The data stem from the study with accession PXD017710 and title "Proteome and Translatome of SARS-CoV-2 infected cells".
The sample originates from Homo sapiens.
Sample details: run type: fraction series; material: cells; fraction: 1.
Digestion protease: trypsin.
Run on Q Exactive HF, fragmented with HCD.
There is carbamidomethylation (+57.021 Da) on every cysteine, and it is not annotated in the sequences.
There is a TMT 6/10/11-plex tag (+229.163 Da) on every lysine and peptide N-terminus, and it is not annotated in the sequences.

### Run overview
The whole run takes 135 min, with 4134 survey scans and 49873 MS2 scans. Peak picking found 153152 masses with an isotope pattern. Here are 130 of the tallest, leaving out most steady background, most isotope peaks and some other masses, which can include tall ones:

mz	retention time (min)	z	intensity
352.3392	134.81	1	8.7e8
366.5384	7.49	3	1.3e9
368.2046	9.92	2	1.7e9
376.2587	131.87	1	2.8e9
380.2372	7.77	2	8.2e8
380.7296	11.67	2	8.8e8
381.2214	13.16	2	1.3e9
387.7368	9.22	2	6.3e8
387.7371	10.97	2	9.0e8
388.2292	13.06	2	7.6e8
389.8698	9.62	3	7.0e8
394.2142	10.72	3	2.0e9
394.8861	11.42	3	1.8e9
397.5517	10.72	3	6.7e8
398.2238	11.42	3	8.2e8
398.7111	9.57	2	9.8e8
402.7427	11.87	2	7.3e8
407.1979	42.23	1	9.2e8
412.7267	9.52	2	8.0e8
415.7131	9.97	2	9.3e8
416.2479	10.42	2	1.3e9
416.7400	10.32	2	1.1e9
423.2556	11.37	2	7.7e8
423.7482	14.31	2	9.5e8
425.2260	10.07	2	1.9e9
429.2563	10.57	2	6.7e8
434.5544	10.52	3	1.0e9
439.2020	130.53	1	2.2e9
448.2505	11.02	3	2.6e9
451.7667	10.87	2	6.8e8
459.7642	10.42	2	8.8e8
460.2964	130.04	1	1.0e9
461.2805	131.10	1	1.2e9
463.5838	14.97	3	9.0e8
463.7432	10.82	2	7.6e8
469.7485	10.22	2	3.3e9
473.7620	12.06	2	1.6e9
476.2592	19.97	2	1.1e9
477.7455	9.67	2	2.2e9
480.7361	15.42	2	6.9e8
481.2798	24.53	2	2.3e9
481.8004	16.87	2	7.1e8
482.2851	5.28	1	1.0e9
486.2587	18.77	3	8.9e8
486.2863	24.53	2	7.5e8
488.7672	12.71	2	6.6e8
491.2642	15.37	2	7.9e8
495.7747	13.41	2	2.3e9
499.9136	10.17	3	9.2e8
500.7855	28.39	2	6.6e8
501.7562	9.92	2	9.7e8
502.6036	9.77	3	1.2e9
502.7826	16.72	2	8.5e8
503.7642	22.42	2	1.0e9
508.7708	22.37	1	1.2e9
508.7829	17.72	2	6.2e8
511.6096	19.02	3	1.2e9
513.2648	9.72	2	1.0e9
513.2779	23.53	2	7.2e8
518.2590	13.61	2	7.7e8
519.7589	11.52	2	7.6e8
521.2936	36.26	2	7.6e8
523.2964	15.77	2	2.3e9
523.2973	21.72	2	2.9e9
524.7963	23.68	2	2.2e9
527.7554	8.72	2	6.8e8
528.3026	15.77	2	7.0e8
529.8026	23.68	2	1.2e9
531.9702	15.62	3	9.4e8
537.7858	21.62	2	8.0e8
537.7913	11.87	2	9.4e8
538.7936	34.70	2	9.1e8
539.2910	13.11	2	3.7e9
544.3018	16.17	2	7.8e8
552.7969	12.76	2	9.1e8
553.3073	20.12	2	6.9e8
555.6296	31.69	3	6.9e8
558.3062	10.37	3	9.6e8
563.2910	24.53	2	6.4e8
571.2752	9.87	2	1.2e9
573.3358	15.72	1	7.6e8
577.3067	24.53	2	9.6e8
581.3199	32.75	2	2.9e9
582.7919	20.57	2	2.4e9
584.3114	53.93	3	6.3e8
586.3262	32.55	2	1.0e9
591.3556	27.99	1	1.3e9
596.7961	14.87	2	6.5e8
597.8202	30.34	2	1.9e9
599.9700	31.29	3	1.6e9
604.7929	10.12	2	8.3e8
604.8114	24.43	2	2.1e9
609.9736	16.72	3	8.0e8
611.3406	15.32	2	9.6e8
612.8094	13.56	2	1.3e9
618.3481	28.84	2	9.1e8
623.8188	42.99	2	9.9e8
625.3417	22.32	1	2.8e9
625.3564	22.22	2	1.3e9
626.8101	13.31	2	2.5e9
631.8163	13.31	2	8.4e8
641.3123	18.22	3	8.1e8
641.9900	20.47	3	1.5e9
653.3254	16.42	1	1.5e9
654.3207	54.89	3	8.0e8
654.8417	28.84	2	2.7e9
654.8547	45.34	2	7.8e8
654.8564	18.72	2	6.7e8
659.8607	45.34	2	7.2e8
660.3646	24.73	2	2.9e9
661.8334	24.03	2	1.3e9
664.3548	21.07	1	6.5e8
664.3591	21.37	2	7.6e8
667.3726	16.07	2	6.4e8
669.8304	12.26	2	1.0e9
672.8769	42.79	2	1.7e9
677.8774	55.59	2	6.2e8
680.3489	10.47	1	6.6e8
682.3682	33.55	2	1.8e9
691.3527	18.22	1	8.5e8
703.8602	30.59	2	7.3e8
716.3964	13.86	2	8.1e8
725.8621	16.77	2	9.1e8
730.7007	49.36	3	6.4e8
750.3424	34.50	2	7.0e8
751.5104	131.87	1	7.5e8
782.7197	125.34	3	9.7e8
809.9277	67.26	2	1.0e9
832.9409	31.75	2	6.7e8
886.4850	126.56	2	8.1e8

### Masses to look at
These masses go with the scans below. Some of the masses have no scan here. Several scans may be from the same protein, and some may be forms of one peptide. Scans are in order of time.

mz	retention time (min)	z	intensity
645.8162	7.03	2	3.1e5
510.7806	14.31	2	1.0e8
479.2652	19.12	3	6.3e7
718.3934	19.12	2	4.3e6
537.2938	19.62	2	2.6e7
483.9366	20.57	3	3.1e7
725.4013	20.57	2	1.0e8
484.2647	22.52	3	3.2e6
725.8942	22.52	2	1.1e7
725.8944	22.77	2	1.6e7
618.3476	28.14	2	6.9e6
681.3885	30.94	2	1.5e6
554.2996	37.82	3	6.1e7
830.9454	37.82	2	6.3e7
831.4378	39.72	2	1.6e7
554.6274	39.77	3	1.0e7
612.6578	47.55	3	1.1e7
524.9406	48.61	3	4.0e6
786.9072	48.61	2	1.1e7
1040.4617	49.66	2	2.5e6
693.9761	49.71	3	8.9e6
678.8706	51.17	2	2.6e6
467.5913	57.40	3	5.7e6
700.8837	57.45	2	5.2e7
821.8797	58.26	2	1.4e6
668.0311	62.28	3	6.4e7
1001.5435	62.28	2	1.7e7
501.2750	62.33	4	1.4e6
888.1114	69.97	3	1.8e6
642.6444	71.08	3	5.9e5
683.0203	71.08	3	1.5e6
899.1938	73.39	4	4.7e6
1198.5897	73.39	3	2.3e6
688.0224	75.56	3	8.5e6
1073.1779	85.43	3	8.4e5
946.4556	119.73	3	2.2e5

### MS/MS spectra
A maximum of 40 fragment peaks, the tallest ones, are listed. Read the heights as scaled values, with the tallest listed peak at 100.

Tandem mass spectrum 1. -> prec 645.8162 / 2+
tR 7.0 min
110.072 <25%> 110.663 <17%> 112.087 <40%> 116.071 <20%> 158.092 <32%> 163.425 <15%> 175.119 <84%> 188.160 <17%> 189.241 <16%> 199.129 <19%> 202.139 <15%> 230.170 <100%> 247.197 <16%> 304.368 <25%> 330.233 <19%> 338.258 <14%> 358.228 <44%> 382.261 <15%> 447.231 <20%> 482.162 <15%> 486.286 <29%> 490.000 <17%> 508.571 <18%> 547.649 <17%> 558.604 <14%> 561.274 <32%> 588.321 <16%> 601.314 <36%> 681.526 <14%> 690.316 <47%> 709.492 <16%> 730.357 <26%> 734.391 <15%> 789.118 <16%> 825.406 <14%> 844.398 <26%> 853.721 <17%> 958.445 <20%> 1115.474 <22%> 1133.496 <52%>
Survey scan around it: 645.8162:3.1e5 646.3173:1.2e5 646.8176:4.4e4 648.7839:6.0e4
Fragment annotation: 175.12 is y1, 447.23 is y4, 561.27 is y5, 690.32 is y6, 358.23 is b1, 486.29 is b2, 601.31 is b3, 730.36 is b4, 844.40 is b5, 958.45 is b6, 158.09 is y1-NH3, 330.23 is a1, 112.09 is Imm-R-NH3, 230.17 is cleaved tag
Proposed sequence: QQDENNASR - very strong
Protein: Serine/threonine-protein kinase 26 (STK26, Q9P289)

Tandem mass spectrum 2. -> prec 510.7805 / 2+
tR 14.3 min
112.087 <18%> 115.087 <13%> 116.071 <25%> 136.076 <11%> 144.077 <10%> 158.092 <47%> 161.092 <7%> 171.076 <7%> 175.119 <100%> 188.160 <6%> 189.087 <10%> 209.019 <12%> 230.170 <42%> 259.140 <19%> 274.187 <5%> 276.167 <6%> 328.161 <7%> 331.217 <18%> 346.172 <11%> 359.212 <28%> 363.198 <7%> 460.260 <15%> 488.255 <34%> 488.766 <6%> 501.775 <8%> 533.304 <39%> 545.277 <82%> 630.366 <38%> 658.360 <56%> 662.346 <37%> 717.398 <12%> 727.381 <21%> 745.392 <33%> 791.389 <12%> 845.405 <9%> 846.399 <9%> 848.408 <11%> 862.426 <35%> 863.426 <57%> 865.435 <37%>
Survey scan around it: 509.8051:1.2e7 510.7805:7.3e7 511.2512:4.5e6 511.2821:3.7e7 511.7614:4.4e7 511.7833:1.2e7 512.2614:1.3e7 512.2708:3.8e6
Fragment annotation: 175.12 is y1, 276.17 is y2, 363.20 is y3, 533.30 is y5, 662.35 is y6, 359.21 is b1, 488.26 is b2, 545.28 is b3, 658.36 is b4, 745.39 is b5, 158.09 is y1-NH3, 259.14 is y2-NH3, 346.17 is y3-NH3, 727.38 is b5-H2O, 331.22 is a1, 460.26 is a2, 630.37 is a4, 717.40 is a5, 501.78 is precursor-H2O(2+), 161.09 is int. ST-CO, 171.08 is int. ST-H2O, 189.09 is int. ST, 112.09 is Imm-R-NH3, 230.17 is cleaved tag
Proposed sequence: EEGLSTR - very strong
Protein: Vesicle-associated membrane protein-associated protein B/C (VAPB, O95292)

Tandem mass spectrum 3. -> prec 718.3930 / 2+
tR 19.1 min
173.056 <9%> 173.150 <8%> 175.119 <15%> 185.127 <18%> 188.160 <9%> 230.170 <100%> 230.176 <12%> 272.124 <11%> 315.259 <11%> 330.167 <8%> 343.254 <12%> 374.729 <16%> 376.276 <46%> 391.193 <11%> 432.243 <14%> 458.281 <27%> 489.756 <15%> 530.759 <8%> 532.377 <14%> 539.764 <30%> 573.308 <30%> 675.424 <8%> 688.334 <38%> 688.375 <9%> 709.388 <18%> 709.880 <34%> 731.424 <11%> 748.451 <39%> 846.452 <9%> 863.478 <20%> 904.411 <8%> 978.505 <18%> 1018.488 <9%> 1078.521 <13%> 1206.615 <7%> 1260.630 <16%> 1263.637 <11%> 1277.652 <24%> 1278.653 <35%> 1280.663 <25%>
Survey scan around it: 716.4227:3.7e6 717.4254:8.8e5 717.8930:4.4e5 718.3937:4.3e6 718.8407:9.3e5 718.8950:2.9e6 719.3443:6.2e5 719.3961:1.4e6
Fragment annotation: 376.28 is y1, 532.38 is y2, 748.45 is y4, 374.73 is y4(2+), 863.48 is y5, 432.24 is y5(2+), 978.51 is y6, 489.76 is y6(2+), 343.25 is b1, 458.28 is b2, 573.31 is b3, 688.33 is b4, 904.41 is b6, 530.76 is b7(2+), 731.42 is y4-NH3, 846.45 is y5-NH3, 315.26 is a1, 709.39 is precursor-H2O(2+), 709.88 is precursor-NH3(2+), 230.17 is cleaved tag
Proposed sequence: LDDDSERK - very strong
Protein: Cullin-associated NEDD8-dissociated protein 1 (CAND1, Q86VP6)

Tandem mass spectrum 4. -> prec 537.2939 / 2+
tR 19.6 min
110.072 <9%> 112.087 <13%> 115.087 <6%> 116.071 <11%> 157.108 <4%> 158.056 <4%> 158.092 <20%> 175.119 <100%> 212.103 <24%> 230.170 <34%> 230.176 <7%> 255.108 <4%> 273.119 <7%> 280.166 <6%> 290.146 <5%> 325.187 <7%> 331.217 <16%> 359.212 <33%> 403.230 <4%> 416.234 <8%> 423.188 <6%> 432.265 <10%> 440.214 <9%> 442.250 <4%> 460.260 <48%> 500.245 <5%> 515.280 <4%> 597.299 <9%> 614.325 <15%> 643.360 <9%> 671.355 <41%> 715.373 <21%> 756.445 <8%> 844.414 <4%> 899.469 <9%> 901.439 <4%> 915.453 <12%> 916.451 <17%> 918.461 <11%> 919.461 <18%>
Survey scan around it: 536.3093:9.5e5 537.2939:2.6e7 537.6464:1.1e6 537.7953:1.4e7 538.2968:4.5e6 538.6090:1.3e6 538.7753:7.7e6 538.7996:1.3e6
Fragment annotation: 175.12 is y1, 290.15 is y2, 403.23 is y3, 614.33 is y5, 715.37 is y6, 359.21 is b1, 460.26 is b2, 671.36 is b4, 899.47 is b6, 157.11 is y1-H2O, 158.09 is y1-NH3, 273.12 is y2-NH3, 500.25 is y4-NH3, 597.30 is y5-NH3, 442.25 is b2-H2O, 331.22 is a1, 432.27 is a2, 643.36 is a4, 212.10 is int. PN, 325.19 is int. PNL, 440.21 is int. PNLD, 112.09 is Imm-R-NH3, 230.17 is cleaved tag
Proposed sequence: ETPNLDR - very strong
Protein: N-acetylgalactosamine-6-sulfatase (GALNS, P34059)

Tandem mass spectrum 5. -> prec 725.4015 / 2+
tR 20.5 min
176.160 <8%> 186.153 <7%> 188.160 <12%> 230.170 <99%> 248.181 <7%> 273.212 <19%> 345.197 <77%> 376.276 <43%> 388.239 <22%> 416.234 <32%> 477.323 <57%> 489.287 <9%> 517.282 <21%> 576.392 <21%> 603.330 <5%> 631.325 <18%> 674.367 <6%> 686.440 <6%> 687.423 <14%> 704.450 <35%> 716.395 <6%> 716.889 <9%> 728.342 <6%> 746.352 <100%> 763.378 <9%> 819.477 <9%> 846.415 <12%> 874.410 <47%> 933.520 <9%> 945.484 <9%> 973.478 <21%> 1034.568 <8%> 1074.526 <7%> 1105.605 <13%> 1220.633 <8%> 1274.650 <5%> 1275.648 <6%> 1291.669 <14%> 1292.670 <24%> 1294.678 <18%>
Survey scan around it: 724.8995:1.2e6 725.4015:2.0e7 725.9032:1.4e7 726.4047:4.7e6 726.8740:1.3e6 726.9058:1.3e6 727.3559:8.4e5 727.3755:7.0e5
Fragment annotation: 376.28 is y1, 477.32 is y2, 576.39 is y3, 704.45 is y4, 819.48 is y5, 933.52 is y6, 1034.57 is y7, 1105.61 is y8, 345.20 is b1, 416.23 is b2, 517.28 is b3, 631.33 is b4, 746.35 is b5, 874.41 is b6, 973.48 is b7, 1074.53 is b8, 686.44 is y4-H2O, 687.42 is y4-NH3, 728.34 is b5-H2O, 388.24 is a2, 489.29 is a3, 603.33 is a4, 846.42 is a6, 945.48 is a7, 716.40 is precursor-H2O(2+), 716.89 is precursor-NH3(2+), 230.17 is cleaved tag
Proposed sequence: DATNDQVTK - very strong
Protein: Isocitrate dehydrogenase [NADP] cytoplasmic (IDH1, O75874)

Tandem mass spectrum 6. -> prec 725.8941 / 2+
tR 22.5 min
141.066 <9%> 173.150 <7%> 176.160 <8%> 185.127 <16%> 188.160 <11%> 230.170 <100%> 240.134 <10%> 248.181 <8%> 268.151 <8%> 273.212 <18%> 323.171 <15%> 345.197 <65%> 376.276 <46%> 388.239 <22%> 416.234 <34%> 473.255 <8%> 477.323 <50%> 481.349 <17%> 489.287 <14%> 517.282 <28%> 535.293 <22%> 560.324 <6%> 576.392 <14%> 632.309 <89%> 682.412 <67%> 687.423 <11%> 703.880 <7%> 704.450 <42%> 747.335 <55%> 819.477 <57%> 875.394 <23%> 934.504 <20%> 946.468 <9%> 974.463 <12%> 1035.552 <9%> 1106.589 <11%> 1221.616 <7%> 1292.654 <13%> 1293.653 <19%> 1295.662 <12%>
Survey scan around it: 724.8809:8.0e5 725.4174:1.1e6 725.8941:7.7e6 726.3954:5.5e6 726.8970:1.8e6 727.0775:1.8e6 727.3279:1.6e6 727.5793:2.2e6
Against scan 5, the neutral mass is about 0.99 Da heavier. Recurring here: that scan's b1, b2, b3, y1, y2, y3, y4 and y5. Moved by the same mass: that scan's b4 to 632.31, b5 to 747.34, b6 to 875.39, b7 to 974.46, y6 to 934.50.
Fragment annotation: 376.28 is y1, 477.32 is y2, 576.39 is y3, 704.45 is y4, 819.48 is y5, 934.50 is y6, 1035.55 is y7, 1106.59 is y8, 345.20 is b1, 416.23 is b2, 517.28 is b3, 632.31 is b4, 747.34 is b5, 875.39 is b6, 974.46 is b7, 687.42 is y4-NH3, 388.24 is a2, 489.29 is a3, 946.47 is a7, 230.17 is cleaved tag
Proposed sequence: DATN[+0.9840]DQVTK - very strong
Protein: Isocitrate dehydrogenase [NADP] cytoplasmic (IDH1, O75874)

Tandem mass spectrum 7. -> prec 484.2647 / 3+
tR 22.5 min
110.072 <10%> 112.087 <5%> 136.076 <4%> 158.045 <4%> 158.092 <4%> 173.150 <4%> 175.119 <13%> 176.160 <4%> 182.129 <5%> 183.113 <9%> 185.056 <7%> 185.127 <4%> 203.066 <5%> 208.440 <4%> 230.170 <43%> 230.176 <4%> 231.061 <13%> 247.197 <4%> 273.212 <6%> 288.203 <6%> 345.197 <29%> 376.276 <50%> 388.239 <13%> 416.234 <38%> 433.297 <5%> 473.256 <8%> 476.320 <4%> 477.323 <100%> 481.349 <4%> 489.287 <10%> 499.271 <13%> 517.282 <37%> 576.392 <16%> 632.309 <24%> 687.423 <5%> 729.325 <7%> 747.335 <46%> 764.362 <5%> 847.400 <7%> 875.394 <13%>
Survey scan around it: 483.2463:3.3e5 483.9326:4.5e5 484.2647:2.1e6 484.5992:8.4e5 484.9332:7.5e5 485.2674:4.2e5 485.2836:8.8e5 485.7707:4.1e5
Same neutral mass as scan 6, in a different charge state and at about the same time. The peaks in common include that scan's b2, b3, b4, b5, b6, y1, y2 and y3.
Fragment annotation: 376.28 is y1, 477.32 is y2, 576.39 is y3, 345.20 is b1, 416.23 is b2, 517.28 is b3, 632.31 is b4, 747.34 is b5, 875.39 is b6, 687.42 is y4-NH3, 499.27 is b3-H2O, 729.33 is b5-H2O, 388.24 is a2, 489.29 is a3, 847.40 is a6, 203.07 is int. N[+0.9840]D-CO, 231.06 is int. N[+0.9840]D, 230.17 is cleaved tag
Proposed sequence: DATN[+0.9840]DQVTK - very strong
Protein: Isocitrate dehydrogenase [NADP] cytoplasmic (IDH1, O75874)

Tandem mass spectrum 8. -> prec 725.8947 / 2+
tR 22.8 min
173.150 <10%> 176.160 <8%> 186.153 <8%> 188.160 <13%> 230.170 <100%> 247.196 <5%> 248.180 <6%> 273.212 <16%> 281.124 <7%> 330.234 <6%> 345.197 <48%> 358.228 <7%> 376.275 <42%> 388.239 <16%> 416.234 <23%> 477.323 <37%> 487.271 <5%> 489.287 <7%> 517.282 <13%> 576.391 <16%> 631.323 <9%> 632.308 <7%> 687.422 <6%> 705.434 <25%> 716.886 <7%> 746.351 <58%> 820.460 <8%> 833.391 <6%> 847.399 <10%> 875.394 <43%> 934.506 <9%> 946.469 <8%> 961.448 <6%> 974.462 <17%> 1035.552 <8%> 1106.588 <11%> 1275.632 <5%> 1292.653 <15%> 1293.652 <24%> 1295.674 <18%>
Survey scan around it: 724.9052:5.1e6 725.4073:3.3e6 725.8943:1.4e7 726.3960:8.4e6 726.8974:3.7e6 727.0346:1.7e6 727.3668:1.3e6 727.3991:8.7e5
Same precursor as scan 6 and at about the same time. A modification may sit on another residue here, which would move the fragments between the two sites. Shared peaks include that scan's b6, b7, y1, y2, y3, y6, y7 and y8.
Fragment annotation: 376.28 is y1, 477.32 is y2, 576.39 is y3, 705.43 is y4, 820.46 is y5, 934.51 is y6, 1035.55 is y7, 1106.59 is y8, 345.20 is b1, 416.23 is b2, 517.28 is b3, 631.32 is b4, 746.35 is b5, 875.39 is b6, 974.46 is b7, 687.42 is y4-H2O, 388.24 is a2, 489.29 is a3, 847.40 is a6, 946.47 is a7, 716.89 is precursor-H2O(2+), 230.17 is cleaved tag
Proposed sequence: DATNDQ[+0.9840]VTK - very strong
Protein: Isocitrate dehydrogenase [NADP] cytoplasmic (IDH1, O75874)

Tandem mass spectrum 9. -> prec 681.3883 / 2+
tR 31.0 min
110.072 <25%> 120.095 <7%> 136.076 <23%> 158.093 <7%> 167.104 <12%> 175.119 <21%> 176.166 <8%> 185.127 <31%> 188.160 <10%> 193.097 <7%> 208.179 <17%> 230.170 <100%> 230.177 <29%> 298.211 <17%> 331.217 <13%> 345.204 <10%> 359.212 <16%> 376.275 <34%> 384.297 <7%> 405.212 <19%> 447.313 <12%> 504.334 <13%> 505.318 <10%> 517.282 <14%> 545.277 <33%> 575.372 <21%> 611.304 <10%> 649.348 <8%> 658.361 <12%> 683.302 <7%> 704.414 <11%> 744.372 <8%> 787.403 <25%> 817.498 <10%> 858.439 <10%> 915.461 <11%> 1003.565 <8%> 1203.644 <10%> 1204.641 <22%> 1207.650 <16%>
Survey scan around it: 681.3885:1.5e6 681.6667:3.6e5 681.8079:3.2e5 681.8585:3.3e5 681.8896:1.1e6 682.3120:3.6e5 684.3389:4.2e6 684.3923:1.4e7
Fragment annotation: 376.28 is y1, 447.31 is y2, 504.33 is y3, 575.37 is y4, 704.41 is y5, 817.50 is y6, 1003.57 is y8, 359.21 is b1, 545.28 is b3, 658.36 is b4, 787.40 is b5, 858.44 is b6, 915.46 is b7, 331.22 is a1, 517.28 is a3, 230.17 is cleaved tag
Proposed sequence: EGEIQ[+0.9840]AGAK - very strong
Protein: Cytoplasmic dynein 1 intermediate chain 2 (DYNC1I2, Q13409)

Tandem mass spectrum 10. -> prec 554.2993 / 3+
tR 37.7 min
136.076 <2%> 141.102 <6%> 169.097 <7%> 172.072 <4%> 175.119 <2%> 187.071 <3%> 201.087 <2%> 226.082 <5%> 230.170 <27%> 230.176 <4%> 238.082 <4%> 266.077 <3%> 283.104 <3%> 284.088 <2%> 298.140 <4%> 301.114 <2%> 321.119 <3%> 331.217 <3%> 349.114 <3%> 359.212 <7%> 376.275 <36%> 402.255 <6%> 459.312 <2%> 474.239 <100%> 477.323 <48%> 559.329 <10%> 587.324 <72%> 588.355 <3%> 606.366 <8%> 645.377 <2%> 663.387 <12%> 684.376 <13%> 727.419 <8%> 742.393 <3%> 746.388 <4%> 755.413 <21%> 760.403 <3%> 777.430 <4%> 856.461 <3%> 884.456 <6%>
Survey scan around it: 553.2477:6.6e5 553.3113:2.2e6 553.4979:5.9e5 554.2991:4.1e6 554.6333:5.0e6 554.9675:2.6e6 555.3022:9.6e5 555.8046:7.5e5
Fragment annotation: 376.28 is y1, 477.32 is y2, 606.37 is y3, 663.39 is y4, 777.43 is y5, 359.21 is b1, 474.24 is b2, 587.32 is b3, 684.38 is b4, 755.41 is b5, 884.46 is b6, 459.31 is y2-H2O, 588.36 is y3-H2O, 645.38 is y4-H2O, 760.40 is y5-NH3, 331.22 is a1, 559.33 is a3, 727.42 is a5, 856.46 is a6, 141.10 is int. PA-CO, 169.10 is int. PA, 172.07 is int. NG, 187.07 is int. GE, 201.09 is int. AE, 283.10 is int. ENG-H2O, 298.14 is int. PAE, 301.11 is int. ENG, 230.17 is cleaved tag
Proposed sequence: EDLPAENGETK - very strong
Protein: Non-histone chromosomal protein HMG-14 (HMGN1, P05114)

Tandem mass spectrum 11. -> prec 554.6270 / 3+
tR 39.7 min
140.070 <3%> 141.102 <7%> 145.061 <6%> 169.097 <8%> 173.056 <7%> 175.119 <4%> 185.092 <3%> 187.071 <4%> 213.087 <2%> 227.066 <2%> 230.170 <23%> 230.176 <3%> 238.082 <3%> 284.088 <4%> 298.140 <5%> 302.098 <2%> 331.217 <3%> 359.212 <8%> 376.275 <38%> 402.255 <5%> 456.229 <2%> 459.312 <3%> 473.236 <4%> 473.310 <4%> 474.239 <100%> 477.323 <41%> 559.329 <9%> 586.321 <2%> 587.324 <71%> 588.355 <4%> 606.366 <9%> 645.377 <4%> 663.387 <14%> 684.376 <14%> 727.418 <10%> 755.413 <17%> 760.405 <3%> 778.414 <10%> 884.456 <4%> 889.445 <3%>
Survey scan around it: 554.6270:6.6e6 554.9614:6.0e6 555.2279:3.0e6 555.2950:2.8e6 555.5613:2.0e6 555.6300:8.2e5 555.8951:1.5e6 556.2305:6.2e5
Against scan 10, the neutral mass is about 0.98 Da heavier. Recurring here: scan 10's b3, b4, b5, b6, y1, y2, y3 and y4. Shifted by that mass: that scan's y5 to 778.41.
Fragment annotation: 376.28 is y1, 477.32 is y2, 606.37 is y3, 663.39 is y4, 778.41 is y5, 359.21 is b1, 474.24 is b2, 587.32 is b3, 684.38 is b4, 755.41 is b5, 884.46 is b6, 459.31 is y2-H2O, 588.36 is y3-H2O, 645.38 is y4-H2O, 760.41 is y5-H2O, 889.45 is y6-H2O, 456.23 is b2-H2O, 331.22 is a1, 559.33 is a3, 727.42 is a5, 141.10 is int. PA-CO, 145.06 is int. N[+0.9840]G-CO, 169.10 is int. PA, 173.06 is int. N[+0.9840]G, 187.07 is int. GE, 284.09 is int. EN[+0.9840]G-H2O, 298.14 is int. PAE, 302.10 is int. EN[+0.9840]G, 230.17 is cleaved tag
Proposed sequence: EDLPAEN[+0.9840]GETK - very strong
Protein: Non-histone chromosomal protein HMG-14 (HMGN1, P05114)

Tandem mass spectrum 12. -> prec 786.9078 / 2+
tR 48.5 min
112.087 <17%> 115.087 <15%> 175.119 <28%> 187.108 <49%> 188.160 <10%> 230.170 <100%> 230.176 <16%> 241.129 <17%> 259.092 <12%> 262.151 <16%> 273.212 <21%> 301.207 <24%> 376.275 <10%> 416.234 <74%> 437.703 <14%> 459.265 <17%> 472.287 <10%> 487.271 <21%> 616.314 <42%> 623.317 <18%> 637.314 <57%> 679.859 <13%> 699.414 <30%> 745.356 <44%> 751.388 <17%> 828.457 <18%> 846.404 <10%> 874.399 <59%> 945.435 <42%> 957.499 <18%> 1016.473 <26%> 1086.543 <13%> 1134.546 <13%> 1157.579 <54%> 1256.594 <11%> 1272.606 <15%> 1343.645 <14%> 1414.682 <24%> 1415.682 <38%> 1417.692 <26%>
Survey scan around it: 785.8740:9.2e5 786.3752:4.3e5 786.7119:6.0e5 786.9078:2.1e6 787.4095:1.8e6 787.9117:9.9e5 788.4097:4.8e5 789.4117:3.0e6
Fragment annotation: 187.11 is y2, 699.41 is y7, 828.46 is y8, 957.50 is y9, 1086.54 is y10, 1157.58 is y11, 1272.61 is y12, 301.21 is b1, 416.23 is b2, 487.27 is b3, 616.31 is b4, 745.36 is b5, 874.40 is b6, 945.44 is b7, 1016.47 is b8, 637.31 is b10(2+), 1256.59 is b10-NH3, 273.21 is a1, 846.40 is a6, 259.09 is int. EE, 112.09 is Imm-R-NH3, 230.17 is cleaved tag
Proposed sequence: ADAEEEAATRIPA - very strong
Protein: Cytoplasmic dynein 1 intermediate chain 2 (DYNC1I2, Q13409)

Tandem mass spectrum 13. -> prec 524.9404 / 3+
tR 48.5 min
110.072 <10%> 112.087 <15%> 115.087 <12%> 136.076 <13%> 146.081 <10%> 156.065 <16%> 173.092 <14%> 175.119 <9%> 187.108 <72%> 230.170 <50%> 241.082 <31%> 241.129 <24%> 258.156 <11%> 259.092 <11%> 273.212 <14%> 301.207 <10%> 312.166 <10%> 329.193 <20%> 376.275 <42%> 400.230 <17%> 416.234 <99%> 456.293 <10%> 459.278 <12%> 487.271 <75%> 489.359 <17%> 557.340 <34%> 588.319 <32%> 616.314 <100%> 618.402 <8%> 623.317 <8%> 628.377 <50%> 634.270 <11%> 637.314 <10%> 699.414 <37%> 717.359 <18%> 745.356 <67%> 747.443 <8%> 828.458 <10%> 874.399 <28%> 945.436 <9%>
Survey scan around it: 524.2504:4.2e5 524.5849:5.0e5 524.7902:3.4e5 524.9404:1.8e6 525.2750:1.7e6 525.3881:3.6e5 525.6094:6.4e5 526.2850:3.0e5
Same neutral mass as scan 12, in a different charge state and at about the same time. Recurring here: that scan's b4, b5, b6, b7, b10(2+), y2, y7 and y8.
Fragment annotation: 187.11 is y2, 456.29 is y4, 557.34 is y5, 628.38 is y6, 699.41 is y7, 828.46 is y8, 301.21 is b1, 416.23 is b2, 487.27 is b3, 616.31 is b4, 745.36 is b5, 874.40 is b6, 945.44 is b7, 637.31 is b10(2+), 273.21 is a1, 459.28 is a3, 588.32 is a4, 717.36 is a5, 173.09 is int. AT, 241.08 is int. EE-H2O, 258.16 is int. TR, 259.09 is int. EE, 329.19 is int. ATR, 400.23 is int. AATR, 112.09 is Imm-R-NH3, 230.17 is cleaved tag
Proposed sequence: ADAEEEAATRIPA - very strong
Protein: Cytoplasmic dynein 1 intermediate chain 2 (DYNC1I2, Q13409)

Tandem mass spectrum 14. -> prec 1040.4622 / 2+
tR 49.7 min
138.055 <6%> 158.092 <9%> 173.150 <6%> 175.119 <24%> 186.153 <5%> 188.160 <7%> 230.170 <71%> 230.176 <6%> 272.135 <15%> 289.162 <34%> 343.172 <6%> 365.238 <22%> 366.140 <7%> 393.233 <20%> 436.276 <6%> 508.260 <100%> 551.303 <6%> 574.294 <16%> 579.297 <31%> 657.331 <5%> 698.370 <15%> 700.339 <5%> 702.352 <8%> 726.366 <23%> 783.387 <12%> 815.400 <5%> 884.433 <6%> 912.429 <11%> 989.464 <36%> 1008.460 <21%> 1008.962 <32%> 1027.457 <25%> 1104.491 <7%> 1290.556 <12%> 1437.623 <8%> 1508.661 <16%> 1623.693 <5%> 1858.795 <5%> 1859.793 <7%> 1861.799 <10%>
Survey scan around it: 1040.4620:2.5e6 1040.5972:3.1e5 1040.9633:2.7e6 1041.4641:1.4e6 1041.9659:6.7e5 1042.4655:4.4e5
Fragment annotation: 175.12 is y1, 289.16 is y2, 574.29 is y5, 393.23 is b1, 508.26 is b2, 579.30 is b3, 726.37 is b4, 783.39 is b5, 912.43 is b6, 1027.46 is b7, 158.09 is y1-NH3, 272.14 is y2-NH3, 657.33 is y6-CH4SO, 815.40 is y8-CH4SO, 989.46 is y10-CH4SO, 1104.49 is y11-CH4SO, 1290.56 is y13-CH4SO, 1437.62 is y14-CH4SO, 1508.66 is y15-CH4SO, 1623.69 is y16-CH4SO, 365.24 is a1, 551.30 is a3, 698.37 is a4, 884.43 is a6, 1008.46 is precursor-CH4SO(2+), 230.17 is cleaved tag, 1008.96 is precursor-CH4SO(2+) 13C
Proposed sequence: YDAFGEDSSSAM[+15.9949]GVENR - very strong
Protein: Nucleolar protein 58 (NOP58, Q9Y2X3)

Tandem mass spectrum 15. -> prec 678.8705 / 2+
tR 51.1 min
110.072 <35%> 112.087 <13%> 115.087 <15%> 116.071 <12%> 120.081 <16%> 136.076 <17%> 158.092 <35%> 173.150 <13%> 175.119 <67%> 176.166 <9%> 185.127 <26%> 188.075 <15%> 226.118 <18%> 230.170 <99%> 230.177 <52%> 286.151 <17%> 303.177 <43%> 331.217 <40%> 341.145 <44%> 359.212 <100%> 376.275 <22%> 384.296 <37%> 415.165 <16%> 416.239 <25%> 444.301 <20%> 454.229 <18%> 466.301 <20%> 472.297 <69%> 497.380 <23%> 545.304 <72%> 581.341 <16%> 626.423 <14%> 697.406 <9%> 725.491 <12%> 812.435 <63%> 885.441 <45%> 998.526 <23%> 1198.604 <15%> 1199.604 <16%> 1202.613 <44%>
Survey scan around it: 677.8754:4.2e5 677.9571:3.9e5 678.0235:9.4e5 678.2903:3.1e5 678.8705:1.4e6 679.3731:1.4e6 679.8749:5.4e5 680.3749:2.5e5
Fragment annotation: 175.12 is y1, 303.18 is y3, 545.30 is y5, 885.44 is y8, 998.53 is y9, 359.21 is b1, 472.30 is b2, 697.41 is b4, 812.44 is b5, 158.09 is y1-NH3, 286.15 is y3-NH3, 331.22 is a1, 444.30 is a2, 226.12 is int. PQ, 341.15 is int. PQD, 454.23 is int. LPQD, 112.09 is Imm-R-NH3, 230.17 is cleaved tag
Proposed sequence: ELPQDLEGAR - very strong
Protein: Triple functional domain protein (TRIO, O75962)

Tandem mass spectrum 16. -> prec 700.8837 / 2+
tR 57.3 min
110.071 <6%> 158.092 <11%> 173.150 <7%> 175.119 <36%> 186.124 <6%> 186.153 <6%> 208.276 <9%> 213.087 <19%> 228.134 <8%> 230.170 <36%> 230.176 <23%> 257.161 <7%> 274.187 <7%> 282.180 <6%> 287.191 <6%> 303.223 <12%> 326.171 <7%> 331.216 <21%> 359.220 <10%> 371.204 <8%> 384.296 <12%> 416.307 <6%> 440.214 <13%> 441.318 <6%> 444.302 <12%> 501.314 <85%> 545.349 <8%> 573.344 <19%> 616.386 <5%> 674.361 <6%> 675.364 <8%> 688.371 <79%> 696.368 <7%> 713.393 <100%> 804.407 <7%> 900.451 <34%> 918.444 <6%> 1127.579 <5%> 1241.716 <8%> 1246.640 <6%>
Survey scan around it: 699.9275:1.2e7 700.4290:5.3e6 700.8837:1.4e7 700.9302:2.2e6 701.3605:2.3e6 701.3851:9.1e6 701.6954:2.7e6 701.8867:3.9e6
Fragment annotation: 175.12 is y1, 274.19 is y2, 501.31 is y4, 713.39 is y6, 331.22 is b1, 444.30 is b2, 573.34 is b3, 688.37 is b4, 900.45 is b6, 1127.58 is b8, 158.09 is y1-NH3, 257.16 is y2-NH3, 371.20 is y3-NH3, 696.37 is y6-NH3, 303.22 is a1, 416.31 is a2, 545.35 is a3, 213.09 is int. DP, 228.13 is int. LN, 326.17 is int. PDL, 440.21 is int. PDLN, 230.17 is cleaved tag
Proposed sequence: TLEDPDLNVR - very strong
Protein: Cullin-associated NEDD8-dissociated protein 1 (CAND1, Q86VP6)

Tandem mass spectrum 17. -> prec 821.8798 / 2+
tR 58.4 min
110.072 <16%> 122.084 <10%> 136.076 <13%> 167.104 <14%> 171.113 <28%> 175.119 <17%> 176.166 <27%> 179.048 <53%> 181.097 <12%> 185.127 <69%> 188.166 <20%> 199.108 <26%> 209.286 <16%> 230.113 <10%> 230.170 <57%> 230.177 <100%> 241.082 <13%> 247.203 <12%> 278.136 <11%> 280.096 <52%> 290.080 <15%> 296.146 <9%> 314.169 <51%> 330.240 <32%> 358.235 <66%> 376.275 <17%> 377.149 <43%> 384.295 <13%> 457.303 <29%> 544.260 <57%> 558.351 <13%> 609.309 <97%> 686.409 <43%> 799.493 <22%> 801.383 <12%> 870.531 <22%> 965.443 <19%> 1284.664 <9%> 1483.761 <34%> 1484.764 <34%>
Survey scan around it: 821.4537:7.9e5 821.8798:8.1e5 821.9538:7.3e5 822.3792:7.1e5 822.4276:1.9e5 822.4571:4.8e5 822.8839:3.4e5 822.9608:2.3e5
Fragment annotation: 179.05 is y1, 280.10 is y2, 377.15 is y3, 609.31 is b3, 965.44 is b7, 136.08 is Imm-Y, 230.17 is cleaved tag
Proposed sequence: TYDPSGDSTLPTC - moderate
Protein: Nucleolar protein 58 (NOP58, Q9Y2X3), if the peptide is right

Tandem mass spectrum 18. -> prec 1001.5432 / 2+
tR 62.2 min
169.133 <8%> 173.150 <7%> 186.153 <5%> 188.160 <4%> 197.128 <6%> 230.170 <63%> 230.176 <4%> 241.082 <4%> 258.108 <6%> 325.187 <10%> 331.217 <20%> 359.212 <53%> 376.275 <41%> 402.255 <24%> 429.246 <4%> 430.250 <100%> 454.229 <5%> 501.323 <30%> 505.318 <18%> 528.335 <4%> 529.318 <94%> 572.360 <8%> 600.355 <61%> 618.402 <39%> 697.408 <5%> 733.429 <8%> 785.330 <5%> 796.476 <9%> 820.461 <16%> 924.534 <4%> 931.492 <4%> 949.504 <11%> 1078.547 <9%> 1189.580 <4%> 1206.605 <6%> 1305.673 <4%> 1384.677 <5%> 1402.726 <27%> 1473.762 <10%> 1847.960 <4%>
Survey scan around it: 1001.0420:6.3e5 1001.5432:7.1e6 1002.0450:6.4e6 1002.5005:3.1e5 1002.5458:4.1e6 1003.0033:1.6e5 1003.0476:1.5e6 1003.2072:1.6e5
Fragment annotation: 376.28 is y1, 505.32 is y2, 618.40 is y3, 733.43 is y4, 820.46 is y5, 949.50 is y6, 1078.55 is y7, 1206.61 is y8, 1305.67 is y9, 1402.73 is y10, 1473.76 is y11, 359.21 is b1, 430.25 is b2, 529.32 is b3, 600.36 is b4, 697.41 is b5, 796.48 is b6, 924.53 is b7, 1384.68 is b11, 931.49 is y6-H2O, 1189.58 is y8-NH3, 331.22 is a1, 402.26 is a2, 501.32 is a3, 572.36 is a4, 169.13 is int. PV-CO, 197.13 is int. PV, 258.11 is int. QE, 325.19 is int. PVQ, 454.23 is int. PVQE, 230.17 is cleaved tag
Proposed sequence: EAVAPVQEESDLEK - very strong
Protein: Cytoplasmic dynein 1 intermediate chain 2 (DYNC1I2, Q13409)

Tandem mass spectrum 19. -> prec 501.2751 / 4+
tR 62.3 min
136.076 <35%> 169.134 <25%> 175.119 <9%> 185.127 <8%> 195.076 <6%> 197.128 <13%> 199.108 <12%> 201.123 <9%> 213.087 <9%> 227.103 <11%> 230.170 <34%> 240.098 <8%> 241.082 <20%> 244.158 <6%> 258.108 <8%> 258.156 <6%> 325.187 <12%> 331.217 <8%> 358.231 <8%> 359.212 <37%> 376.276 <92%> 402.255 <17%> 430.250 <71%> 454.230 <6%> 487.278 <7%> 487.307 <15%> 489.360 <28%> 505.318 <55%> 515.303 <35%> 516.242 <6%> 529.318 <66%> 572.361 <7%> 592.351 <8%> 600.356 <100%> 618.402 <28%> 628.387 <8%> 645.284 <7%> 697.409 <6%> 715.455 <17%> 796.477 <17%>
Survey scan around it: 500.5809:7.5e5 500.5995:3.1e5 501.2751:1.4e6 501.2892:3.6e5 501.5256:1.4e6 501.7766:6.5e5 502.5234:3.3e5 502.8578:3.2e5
The same neutral mass as scan 18, at another charge and at about the same time. Recurring here: scan 18's b2, b3, b4, b5, b6, y1, y2 and y3.
Fragment annotation: 376.28 is y1, 505.32 is y2, 618.40 is y3, 359.21 is b1, 430.25 is b2, 529.32 is b3, 600.36 is b4, 697.41 is b5, 796.48 is b6, 487.31 is y2-H2O, 244.16 is y2-H2O(2+), 331.22 is a1, 402.26 is a2, 572.36 is a4, 169.13 is int. PV-CO, 197.13 is int. PV, 240.10 is int. QE-H2O, 258.11 is int. QE, 325.19 is int. PVQ, 454.23 is int. PVQE, 230.17 is cleaved tag
Proposed sequence: EAVAPVQEESDLEK - very strong
Protein: Cytoplasmic dynein 1 intermediate chain 2 (DYNC1I2, Q13409)

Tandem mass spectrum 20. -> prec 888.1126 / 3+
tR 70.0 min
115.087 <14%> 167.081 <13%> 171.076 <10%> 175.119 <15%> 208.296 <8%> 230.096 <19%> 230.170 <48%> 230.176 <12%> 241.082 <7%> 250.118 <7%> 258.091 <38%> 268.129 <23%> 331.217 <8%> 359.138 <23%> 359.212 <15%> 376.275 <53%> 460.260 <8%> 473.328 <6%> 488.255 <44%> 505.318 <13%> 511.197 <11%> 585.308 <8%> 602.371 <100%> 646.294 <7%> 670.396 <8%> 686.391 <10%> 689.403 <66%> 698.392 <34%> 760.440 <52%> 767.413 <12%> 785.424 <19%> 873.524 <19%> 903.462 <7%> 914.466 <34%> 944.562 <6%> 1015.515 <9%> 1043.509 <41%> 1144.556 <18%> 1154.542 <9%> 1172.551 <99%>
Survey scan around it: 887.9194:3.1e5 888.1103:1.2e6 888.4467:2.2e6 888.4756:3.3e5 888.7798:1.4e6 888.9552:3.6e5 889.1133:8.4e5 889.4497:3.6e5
Fragment annotation: 376.28 is y1, 505.32 is y2, 602.37 is y3, 689.40 is y4, 760.44 is y5, 873.52 is y6, 944.56 is y7, 359.21 is b1, 488.26 is b2, 585.31 is b3, 698.39 is b4, 785.42 is b5, 914.47 is b6, 1043.51 is b7, 1172.55 is b8, 767.41 is b5-H2O, 1154.54 is b8-H2O, 331.22 is a1, 460.26 is a2, 670.40 is a4, 1015.52 is a7, 1144.56 is a8, 230.10 is int. PC-CO, 258.09 is int. PC, 359.14 is int. PCT, 230.17 is cleaved tag
Proposed sequence: EEPLSEEEPCTSTAIASPEK - very strong
Protein: Nucleolar protein 58 (NOP58, Q9Y2X3)

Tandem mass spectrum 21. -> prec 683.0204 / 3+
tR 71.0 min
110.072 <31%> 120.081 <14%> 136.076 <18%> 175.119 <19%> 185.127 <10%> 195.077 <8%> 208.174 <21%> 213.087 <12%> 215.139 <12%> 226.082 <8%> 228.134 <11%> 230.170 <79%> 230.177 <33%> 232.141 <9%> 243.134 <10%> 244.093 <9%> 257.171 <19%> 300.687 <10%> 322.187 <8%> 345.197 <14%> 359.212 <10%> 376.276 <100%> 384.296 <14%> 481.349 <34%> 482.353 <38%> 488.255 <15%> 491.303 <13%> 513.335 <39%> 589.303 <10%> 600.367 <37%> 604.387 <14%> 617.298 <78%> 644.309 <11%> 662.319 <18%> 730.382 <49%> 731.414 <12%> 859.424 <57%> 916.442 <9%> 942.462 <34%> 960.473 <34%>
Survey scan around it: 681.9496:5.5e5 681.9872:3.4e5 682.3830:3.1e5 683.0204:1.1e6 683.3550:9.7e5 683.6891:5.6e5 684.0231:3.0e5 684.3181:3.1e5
Fragment annotation: 376.28 is y1, 513.34 is y2, 257.17 is y2(2+), 600.37 is y3, 300.69 is y3(2+), 731.41 is y4, 359.21 is b1, 488.26 is b2, 617.30 is b3, 730.38 is b4, 859.42 is b5, 960.47 is b6, 942.46 is b6-H2O, 589.30 is a3, 215.14 is int. TL, 226.08 is int. NE-H2O, 228.13 is int. LN, 243.13 is int. EI, 244.09 is int. NE, 110.07 is Imm-H, 230.17 is cleaved tag
Proposed sequence: EEEIETLNEMSHK - very strong
Protein: Magnesium transporter NIPA2 (NIPA2, Q8N8Q9)

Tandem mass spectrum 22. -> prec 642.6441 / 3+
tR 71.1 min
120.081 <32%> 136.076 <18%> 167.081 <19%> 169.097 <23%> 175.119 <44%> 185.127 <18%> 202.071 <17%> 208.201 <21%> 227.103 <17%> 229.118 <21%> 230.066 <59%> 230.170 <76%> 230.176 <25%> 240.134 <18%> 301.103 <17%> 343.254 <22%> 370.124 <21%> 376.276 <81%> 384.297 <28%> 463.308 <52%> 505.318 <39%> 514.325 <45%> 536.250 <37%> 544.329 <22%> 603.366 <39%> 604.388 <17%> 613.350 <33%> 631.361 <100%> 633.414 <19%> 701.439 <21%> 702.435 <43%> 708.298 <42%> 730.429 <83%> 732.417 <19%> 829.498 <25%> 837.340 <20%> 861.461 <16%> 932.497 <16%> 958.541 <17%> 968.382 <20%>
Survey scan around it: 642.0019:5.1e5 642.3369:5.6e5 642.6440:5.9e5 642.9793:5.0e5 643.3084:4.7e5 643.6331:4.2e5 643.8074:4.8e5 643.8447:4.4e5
Fragment annotation: 175.12 is y1, 536.25 is y4, 708.30 is y6, 837.34 is y7, 968.38 is y8, 343.25 is b1, 544.33 is b4, 631.36 is b5, 730.43 is b6, 829.50 is b7, 958.54 is b8, 613.35 is b5-H2O, 603.37 is a5, 702.44 is a6, 230.17 is cleaved tag
Proposed sequence: ISGGSVVEMQ[+0.9840]GDEMTR - weak
Protein: Isocitrate dehydrogenase [NADP] cytoplasmic (IDH1, O75874), if the peptide is right

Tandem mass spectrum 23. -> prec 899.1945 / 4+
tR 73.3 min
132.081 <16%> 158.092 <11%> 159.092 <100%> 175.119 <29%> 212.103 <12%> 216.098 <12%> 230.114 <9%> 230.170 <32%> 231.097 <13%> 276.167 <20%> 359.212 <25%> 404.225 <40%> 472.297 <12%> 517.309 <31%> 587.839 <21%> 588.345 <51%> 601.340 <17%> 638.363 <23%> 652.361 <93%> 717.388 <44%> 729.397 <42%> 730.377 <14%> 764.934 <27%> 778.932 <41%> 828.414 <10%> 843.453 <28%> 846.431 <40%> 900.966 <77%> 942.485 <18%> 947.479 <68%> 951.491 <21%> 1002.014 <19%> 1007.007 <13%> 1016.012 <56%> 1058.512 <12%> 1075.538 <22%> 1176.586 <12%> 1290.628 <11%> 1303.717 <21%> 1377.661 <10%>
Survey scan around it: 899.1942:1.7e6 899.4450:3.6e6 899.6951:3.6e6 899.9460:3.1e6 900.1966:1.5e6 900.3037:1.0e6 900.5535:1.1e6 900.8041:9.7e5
Fragment annotation: 175.12 is y1, 276.17 is y2, 404.23 is y3, 517.31 is y4, 588.35 is y5, 717.39 is y6, 846.43 is y7, 947.48 is y8, 1075.54 is y9, 1176.59 is y10, 1290.63 is y11, 1377.66 is y12, 359.21 is b1, 472.30 is b2, 601.34 is b3, 730.38 is b4, 587.84 is b6(2+), 1303.72 is b7, 652.36 is b7(2+), 729.40 is b9(2+), 778.93 is b10(2+), 843.45 is b11(2+), 900.97 is b12(2+), 951.49 is b13(2+), 1016.01 is b14(2+), 158.09 is y1-NH3, 828.41 is y7-H2O, 1058.51 is y9-NH3, 942.49 is b13-H2O(2+), 1007.01 is b14-H2O(2+), 212.10 is int. TQ-H2O, 216.10 is int. NT, 230.11 is int. TQ, 231.10 is int. TE, 159.09 is Imm-W, 230.17 is cleaved tag
Proposed sequence: EIEESKEPGVEDTEWSNTQTEEAIQTR - very strong
Protein: Serine/threonine-protein kinase VRK1 (VRK1, Q99986)

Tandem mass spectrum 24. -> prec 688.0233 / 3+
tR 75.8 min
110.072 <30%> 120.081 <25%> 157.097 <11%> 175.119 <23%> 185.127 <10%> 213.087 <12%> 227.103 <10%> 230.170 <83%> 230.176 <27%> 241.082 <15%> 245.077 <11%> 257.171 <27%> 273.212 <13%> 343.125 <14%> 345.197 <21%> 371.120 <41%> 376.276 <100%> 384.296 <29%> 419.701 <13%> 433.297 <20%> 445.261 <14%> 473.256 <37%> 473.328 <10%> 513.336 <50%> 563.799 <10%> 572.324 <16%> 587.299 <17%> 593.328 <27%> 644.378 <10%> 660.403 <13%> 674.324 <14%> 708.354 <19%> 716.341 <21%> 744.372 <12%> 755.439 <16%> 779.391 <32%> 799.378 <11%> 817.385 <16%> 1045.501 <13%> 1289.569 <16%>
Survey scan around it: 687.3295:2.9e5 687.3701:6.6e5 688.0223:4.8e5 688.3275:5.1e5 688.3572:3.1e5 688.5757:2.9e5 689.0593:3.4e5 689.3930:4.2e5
Fragment annotation: 376.28 is y1, 513.34 is y2, 257.17 is y2(2+), 660.40 is y3, 345.20 is b1, 473.26 is b2, 587.30 is b3, 716.34 is b4, 817.39 is b5, 1045.50 is b7, 1289.57 is b9, 799.38 is b5-H2O, 445.26 is a2, 245.08 is int. DE, 110.07 is Imm-H, 120.08 is Imm-F, 230.17 is cleaved tag
Proposed sequence: DQNETLDEDLFHK - very strong
Protein: Fermitin family homolog 1 (FERMT1, Q9BQL6)

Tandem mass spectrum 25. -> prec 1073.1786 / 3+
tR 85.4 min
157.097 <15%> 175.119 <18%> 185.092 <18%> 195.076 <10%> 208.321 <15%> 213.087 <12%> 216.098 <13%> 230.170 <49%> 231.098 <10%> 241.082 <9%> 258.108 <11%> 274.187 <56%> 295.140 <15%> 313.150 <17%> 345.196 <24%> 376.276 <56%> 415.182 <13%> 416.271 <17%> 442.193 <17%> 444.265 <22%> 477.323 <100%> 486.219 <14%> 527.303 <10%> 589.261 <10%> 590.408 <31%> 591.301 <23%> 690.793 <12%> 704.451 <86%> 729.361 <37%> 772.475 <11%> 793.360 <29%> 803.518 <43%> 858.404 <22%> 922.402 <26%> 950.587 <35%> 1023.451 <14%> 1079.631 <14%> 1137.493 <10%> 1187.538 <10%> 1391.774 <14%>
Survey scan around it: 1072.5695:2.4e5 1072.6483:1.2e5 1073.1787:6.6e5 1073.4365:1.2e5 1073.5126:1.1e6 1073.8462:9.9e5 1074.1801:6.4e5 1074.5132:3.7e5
Fragment annotation: 376.28 is y1, 477.32 is y2, 590.41 is y3, 704.45 is y4, 803.52 is y5, 950.59 is y6, 1079.63 is y7, 1391.77 is y10, 345.20 is b1, 444.27 is b2, 591.30 is b3, 793.36 is b5, 922.40 is b6, 1023.45 is b7, 1137.49 is b8, 527.30 is b3-CH4SO, 729.36 is b5-CH4SO, 858.40 is b6-CH4SO, 1187.54 is b9-CH4SO, 416.27 is a2, 157.10 is int. SP-CO, 185.09 is int. SP, 213.09 is int. ET-H2O, 216.10 is int. TN, 231.10 is int. ET, 258.11 is int. QE, 295.14 is int. PSQ-H2O, 313.15 is int. PSQ, 415.18 is int. TESP, 442.19 is int. PSQE, 589.26 is int. PSQEF, 230.17 is cleaved tag
Proposed sequence: DVM[+15.9949]SDETNNEETESPSQEFVNITK - very strong
Protein: Microtubule-associated protein 1B (MAP1B, P46821)

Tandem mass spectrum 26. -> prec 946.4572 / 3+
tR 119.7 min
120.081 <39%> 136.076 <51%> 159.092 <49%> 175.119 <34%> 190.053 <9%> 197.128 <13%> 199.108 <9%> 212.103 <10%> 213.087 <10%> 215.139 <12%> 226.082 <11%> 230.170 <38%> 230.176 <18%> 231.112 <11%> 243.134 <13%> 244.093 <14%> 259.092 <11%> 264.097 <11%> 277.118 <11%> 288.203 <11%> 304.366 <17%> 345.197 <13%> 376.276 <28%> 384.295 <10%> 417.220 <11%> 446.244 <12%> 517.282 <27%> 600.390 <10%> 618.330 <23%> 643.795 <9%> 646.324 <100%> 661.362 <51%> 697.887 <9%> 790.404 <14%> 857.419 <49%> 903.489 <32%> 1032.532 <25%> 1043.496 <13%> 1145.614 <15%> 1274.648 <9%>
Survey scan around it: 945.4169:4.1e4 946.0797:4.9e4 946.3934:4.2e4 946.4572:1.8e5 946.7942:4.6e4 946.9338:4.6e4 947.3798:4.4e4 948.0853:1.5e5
Fragment annotation: 175.12 is y1, 288.20 is y2, 661.36 is y6, 790.40 is y7, 903.49 is y8, 1032.53 is y9, 1145.61 is y10, 1274.65 is y11, 345.20 is b1, 446.24 is b2, 517.28 is b3, 646.32 is b4, 857.42 is b6, 1043.50 is b7, 618.33 is a4, 197.13 is int. TL-H2O, 212.10 is int. PN, 215.14 is int. TL, 226.08 is int. NE-H2O, 243.13 is int. EI, 244.09 is int. NE, 259.09 is int. EE, 277.12 is int. EF, 120.08 is Imm-F, 159.09 is Imm-W, 230.17 is cleaved tag
Proposed sequence: DTAEPNWNEEFEIELEGSQTLR selected as M+1 - very strong
Protein: Breakpoint cluster region protein (BCR, P11274)

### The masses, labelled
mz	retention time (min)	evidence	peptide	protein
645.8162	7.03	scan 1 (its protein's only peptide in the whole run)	QQDENNASR	STK26 (rests on one peptide)
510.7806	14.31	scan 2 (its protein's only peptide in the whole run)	EEGLSTR	VAPB (rests on one peptide)
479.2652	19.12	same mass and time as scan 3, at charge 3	LDDDSERK	CAND1
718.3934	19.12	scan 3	LDDDSERK	CAND1
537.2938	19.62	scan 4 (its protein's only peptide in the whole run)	ETPNLDR	GALNS (rests on one peptide)
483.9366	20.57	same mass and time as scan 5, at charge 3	DATNDQVTK	IDH1
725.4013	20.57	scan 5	DATNDQVTK	IDH1
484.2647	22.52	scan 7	DATN[+0.9840]DQVTK	IDH1
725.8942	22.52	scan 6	DATN[+0.9840]DQVTK	IDH1
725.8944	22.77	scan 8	DATNDQ[+0.9840]VTK	IDH1
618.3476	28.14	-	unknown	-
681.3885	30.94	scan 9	EGEIQ[+0.9840]AGAK	DYNC1I2
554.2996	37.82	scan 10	EDLPAENGETK	HMGN1
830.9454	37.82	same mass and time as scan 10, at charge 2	EDLPAENGETK	HMGN1
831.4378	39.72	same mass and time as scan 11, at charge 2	EDLPAEN[+0.9840]GETK	HMGN1
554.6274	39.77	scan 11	EDLPAEN[+0.9840]GETK	HMGN1
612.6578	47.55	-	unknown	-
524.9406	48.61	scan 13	ADAEEEAATRIPA	DYNC1I2
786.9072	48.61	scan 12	ADAEEEAATRIPA	DYNC1I2
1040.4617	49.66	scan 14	YDAFGEDSSSAM[+15.9949]GVENR	NOP58
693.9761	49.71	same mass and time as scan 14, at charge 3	YDAFGEDSSSAM[+15.9949]GVENR	NOP58
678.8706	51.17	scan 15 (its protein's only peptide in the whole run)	ELPQDLEGAR	TRIO (rests on one peptide)
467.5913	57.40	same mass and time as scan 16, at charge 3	TLEDPDLNVR	CAND1
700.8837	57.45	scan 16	TLEDPDLNVR	CAND1
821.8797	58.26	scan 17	TYDPSGDSTLPTC (uncertain)	NOP58, if the peptide is right
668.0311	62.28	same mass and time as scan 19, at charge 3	EAVAPVQEESDLEK	DYNC1I2
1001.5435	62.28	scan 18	EAVAPVQEESDLEK	DYNC1I2
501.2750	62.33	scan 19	EAVAPVQEESDLEK	DYNC1I2
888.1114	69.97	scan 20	EEPLSEEEPCTSTAIASPEK	NOP58
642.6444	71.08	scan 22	ISGGSVVEMQ[+0.9840]GDEMTR (only a guess)	IDH1, if the peptide is right
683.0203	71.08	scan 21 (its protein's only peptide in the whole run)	EEEIETLNEMSHK	NIPA2 (rests on one peptide)
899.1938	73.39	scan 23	EIEESKEPGVEDTEWSNTQTEEAIQTR	VRK1
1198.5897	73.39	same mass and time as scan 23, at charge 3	EIEESKEPGVEDTEWSNTQTEEAIQTR	VRK1
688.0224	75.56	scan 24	DQNETLDEDLFHK	FERMT1
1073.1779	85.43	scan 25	DVM[+15.9949]SDETNNEETESPSQEFVNITK	MAP1B
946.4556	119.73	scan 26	DTAEPNWNEEFEIELEGSQTLR selected as M+1	BCR

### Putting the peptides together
- Scans 3 and 16: 2 peptides of Cullin-associated NEDD8-dissociated protein 1 (CAND1, Q86VP6). These scans cover residues 41-48 and 1014-1023 of its 1230 residues.
- Scans 9, 12, 13, 18 and 19: 3 peptides of Cytoplasmic dynein 1 intermediate chain 2 (DYNC1I2, Q13409). These scans cover residues 42-55, 256-264 and 626-638 of its 638 residues.
- Scans 14 and 20: 2 peptides of Nucleolar protein 58 (NOP58, Q9Y2X3). These scans cover residues 372-388 and 498-517 of its 529 residues. Scan 17 may belong here too.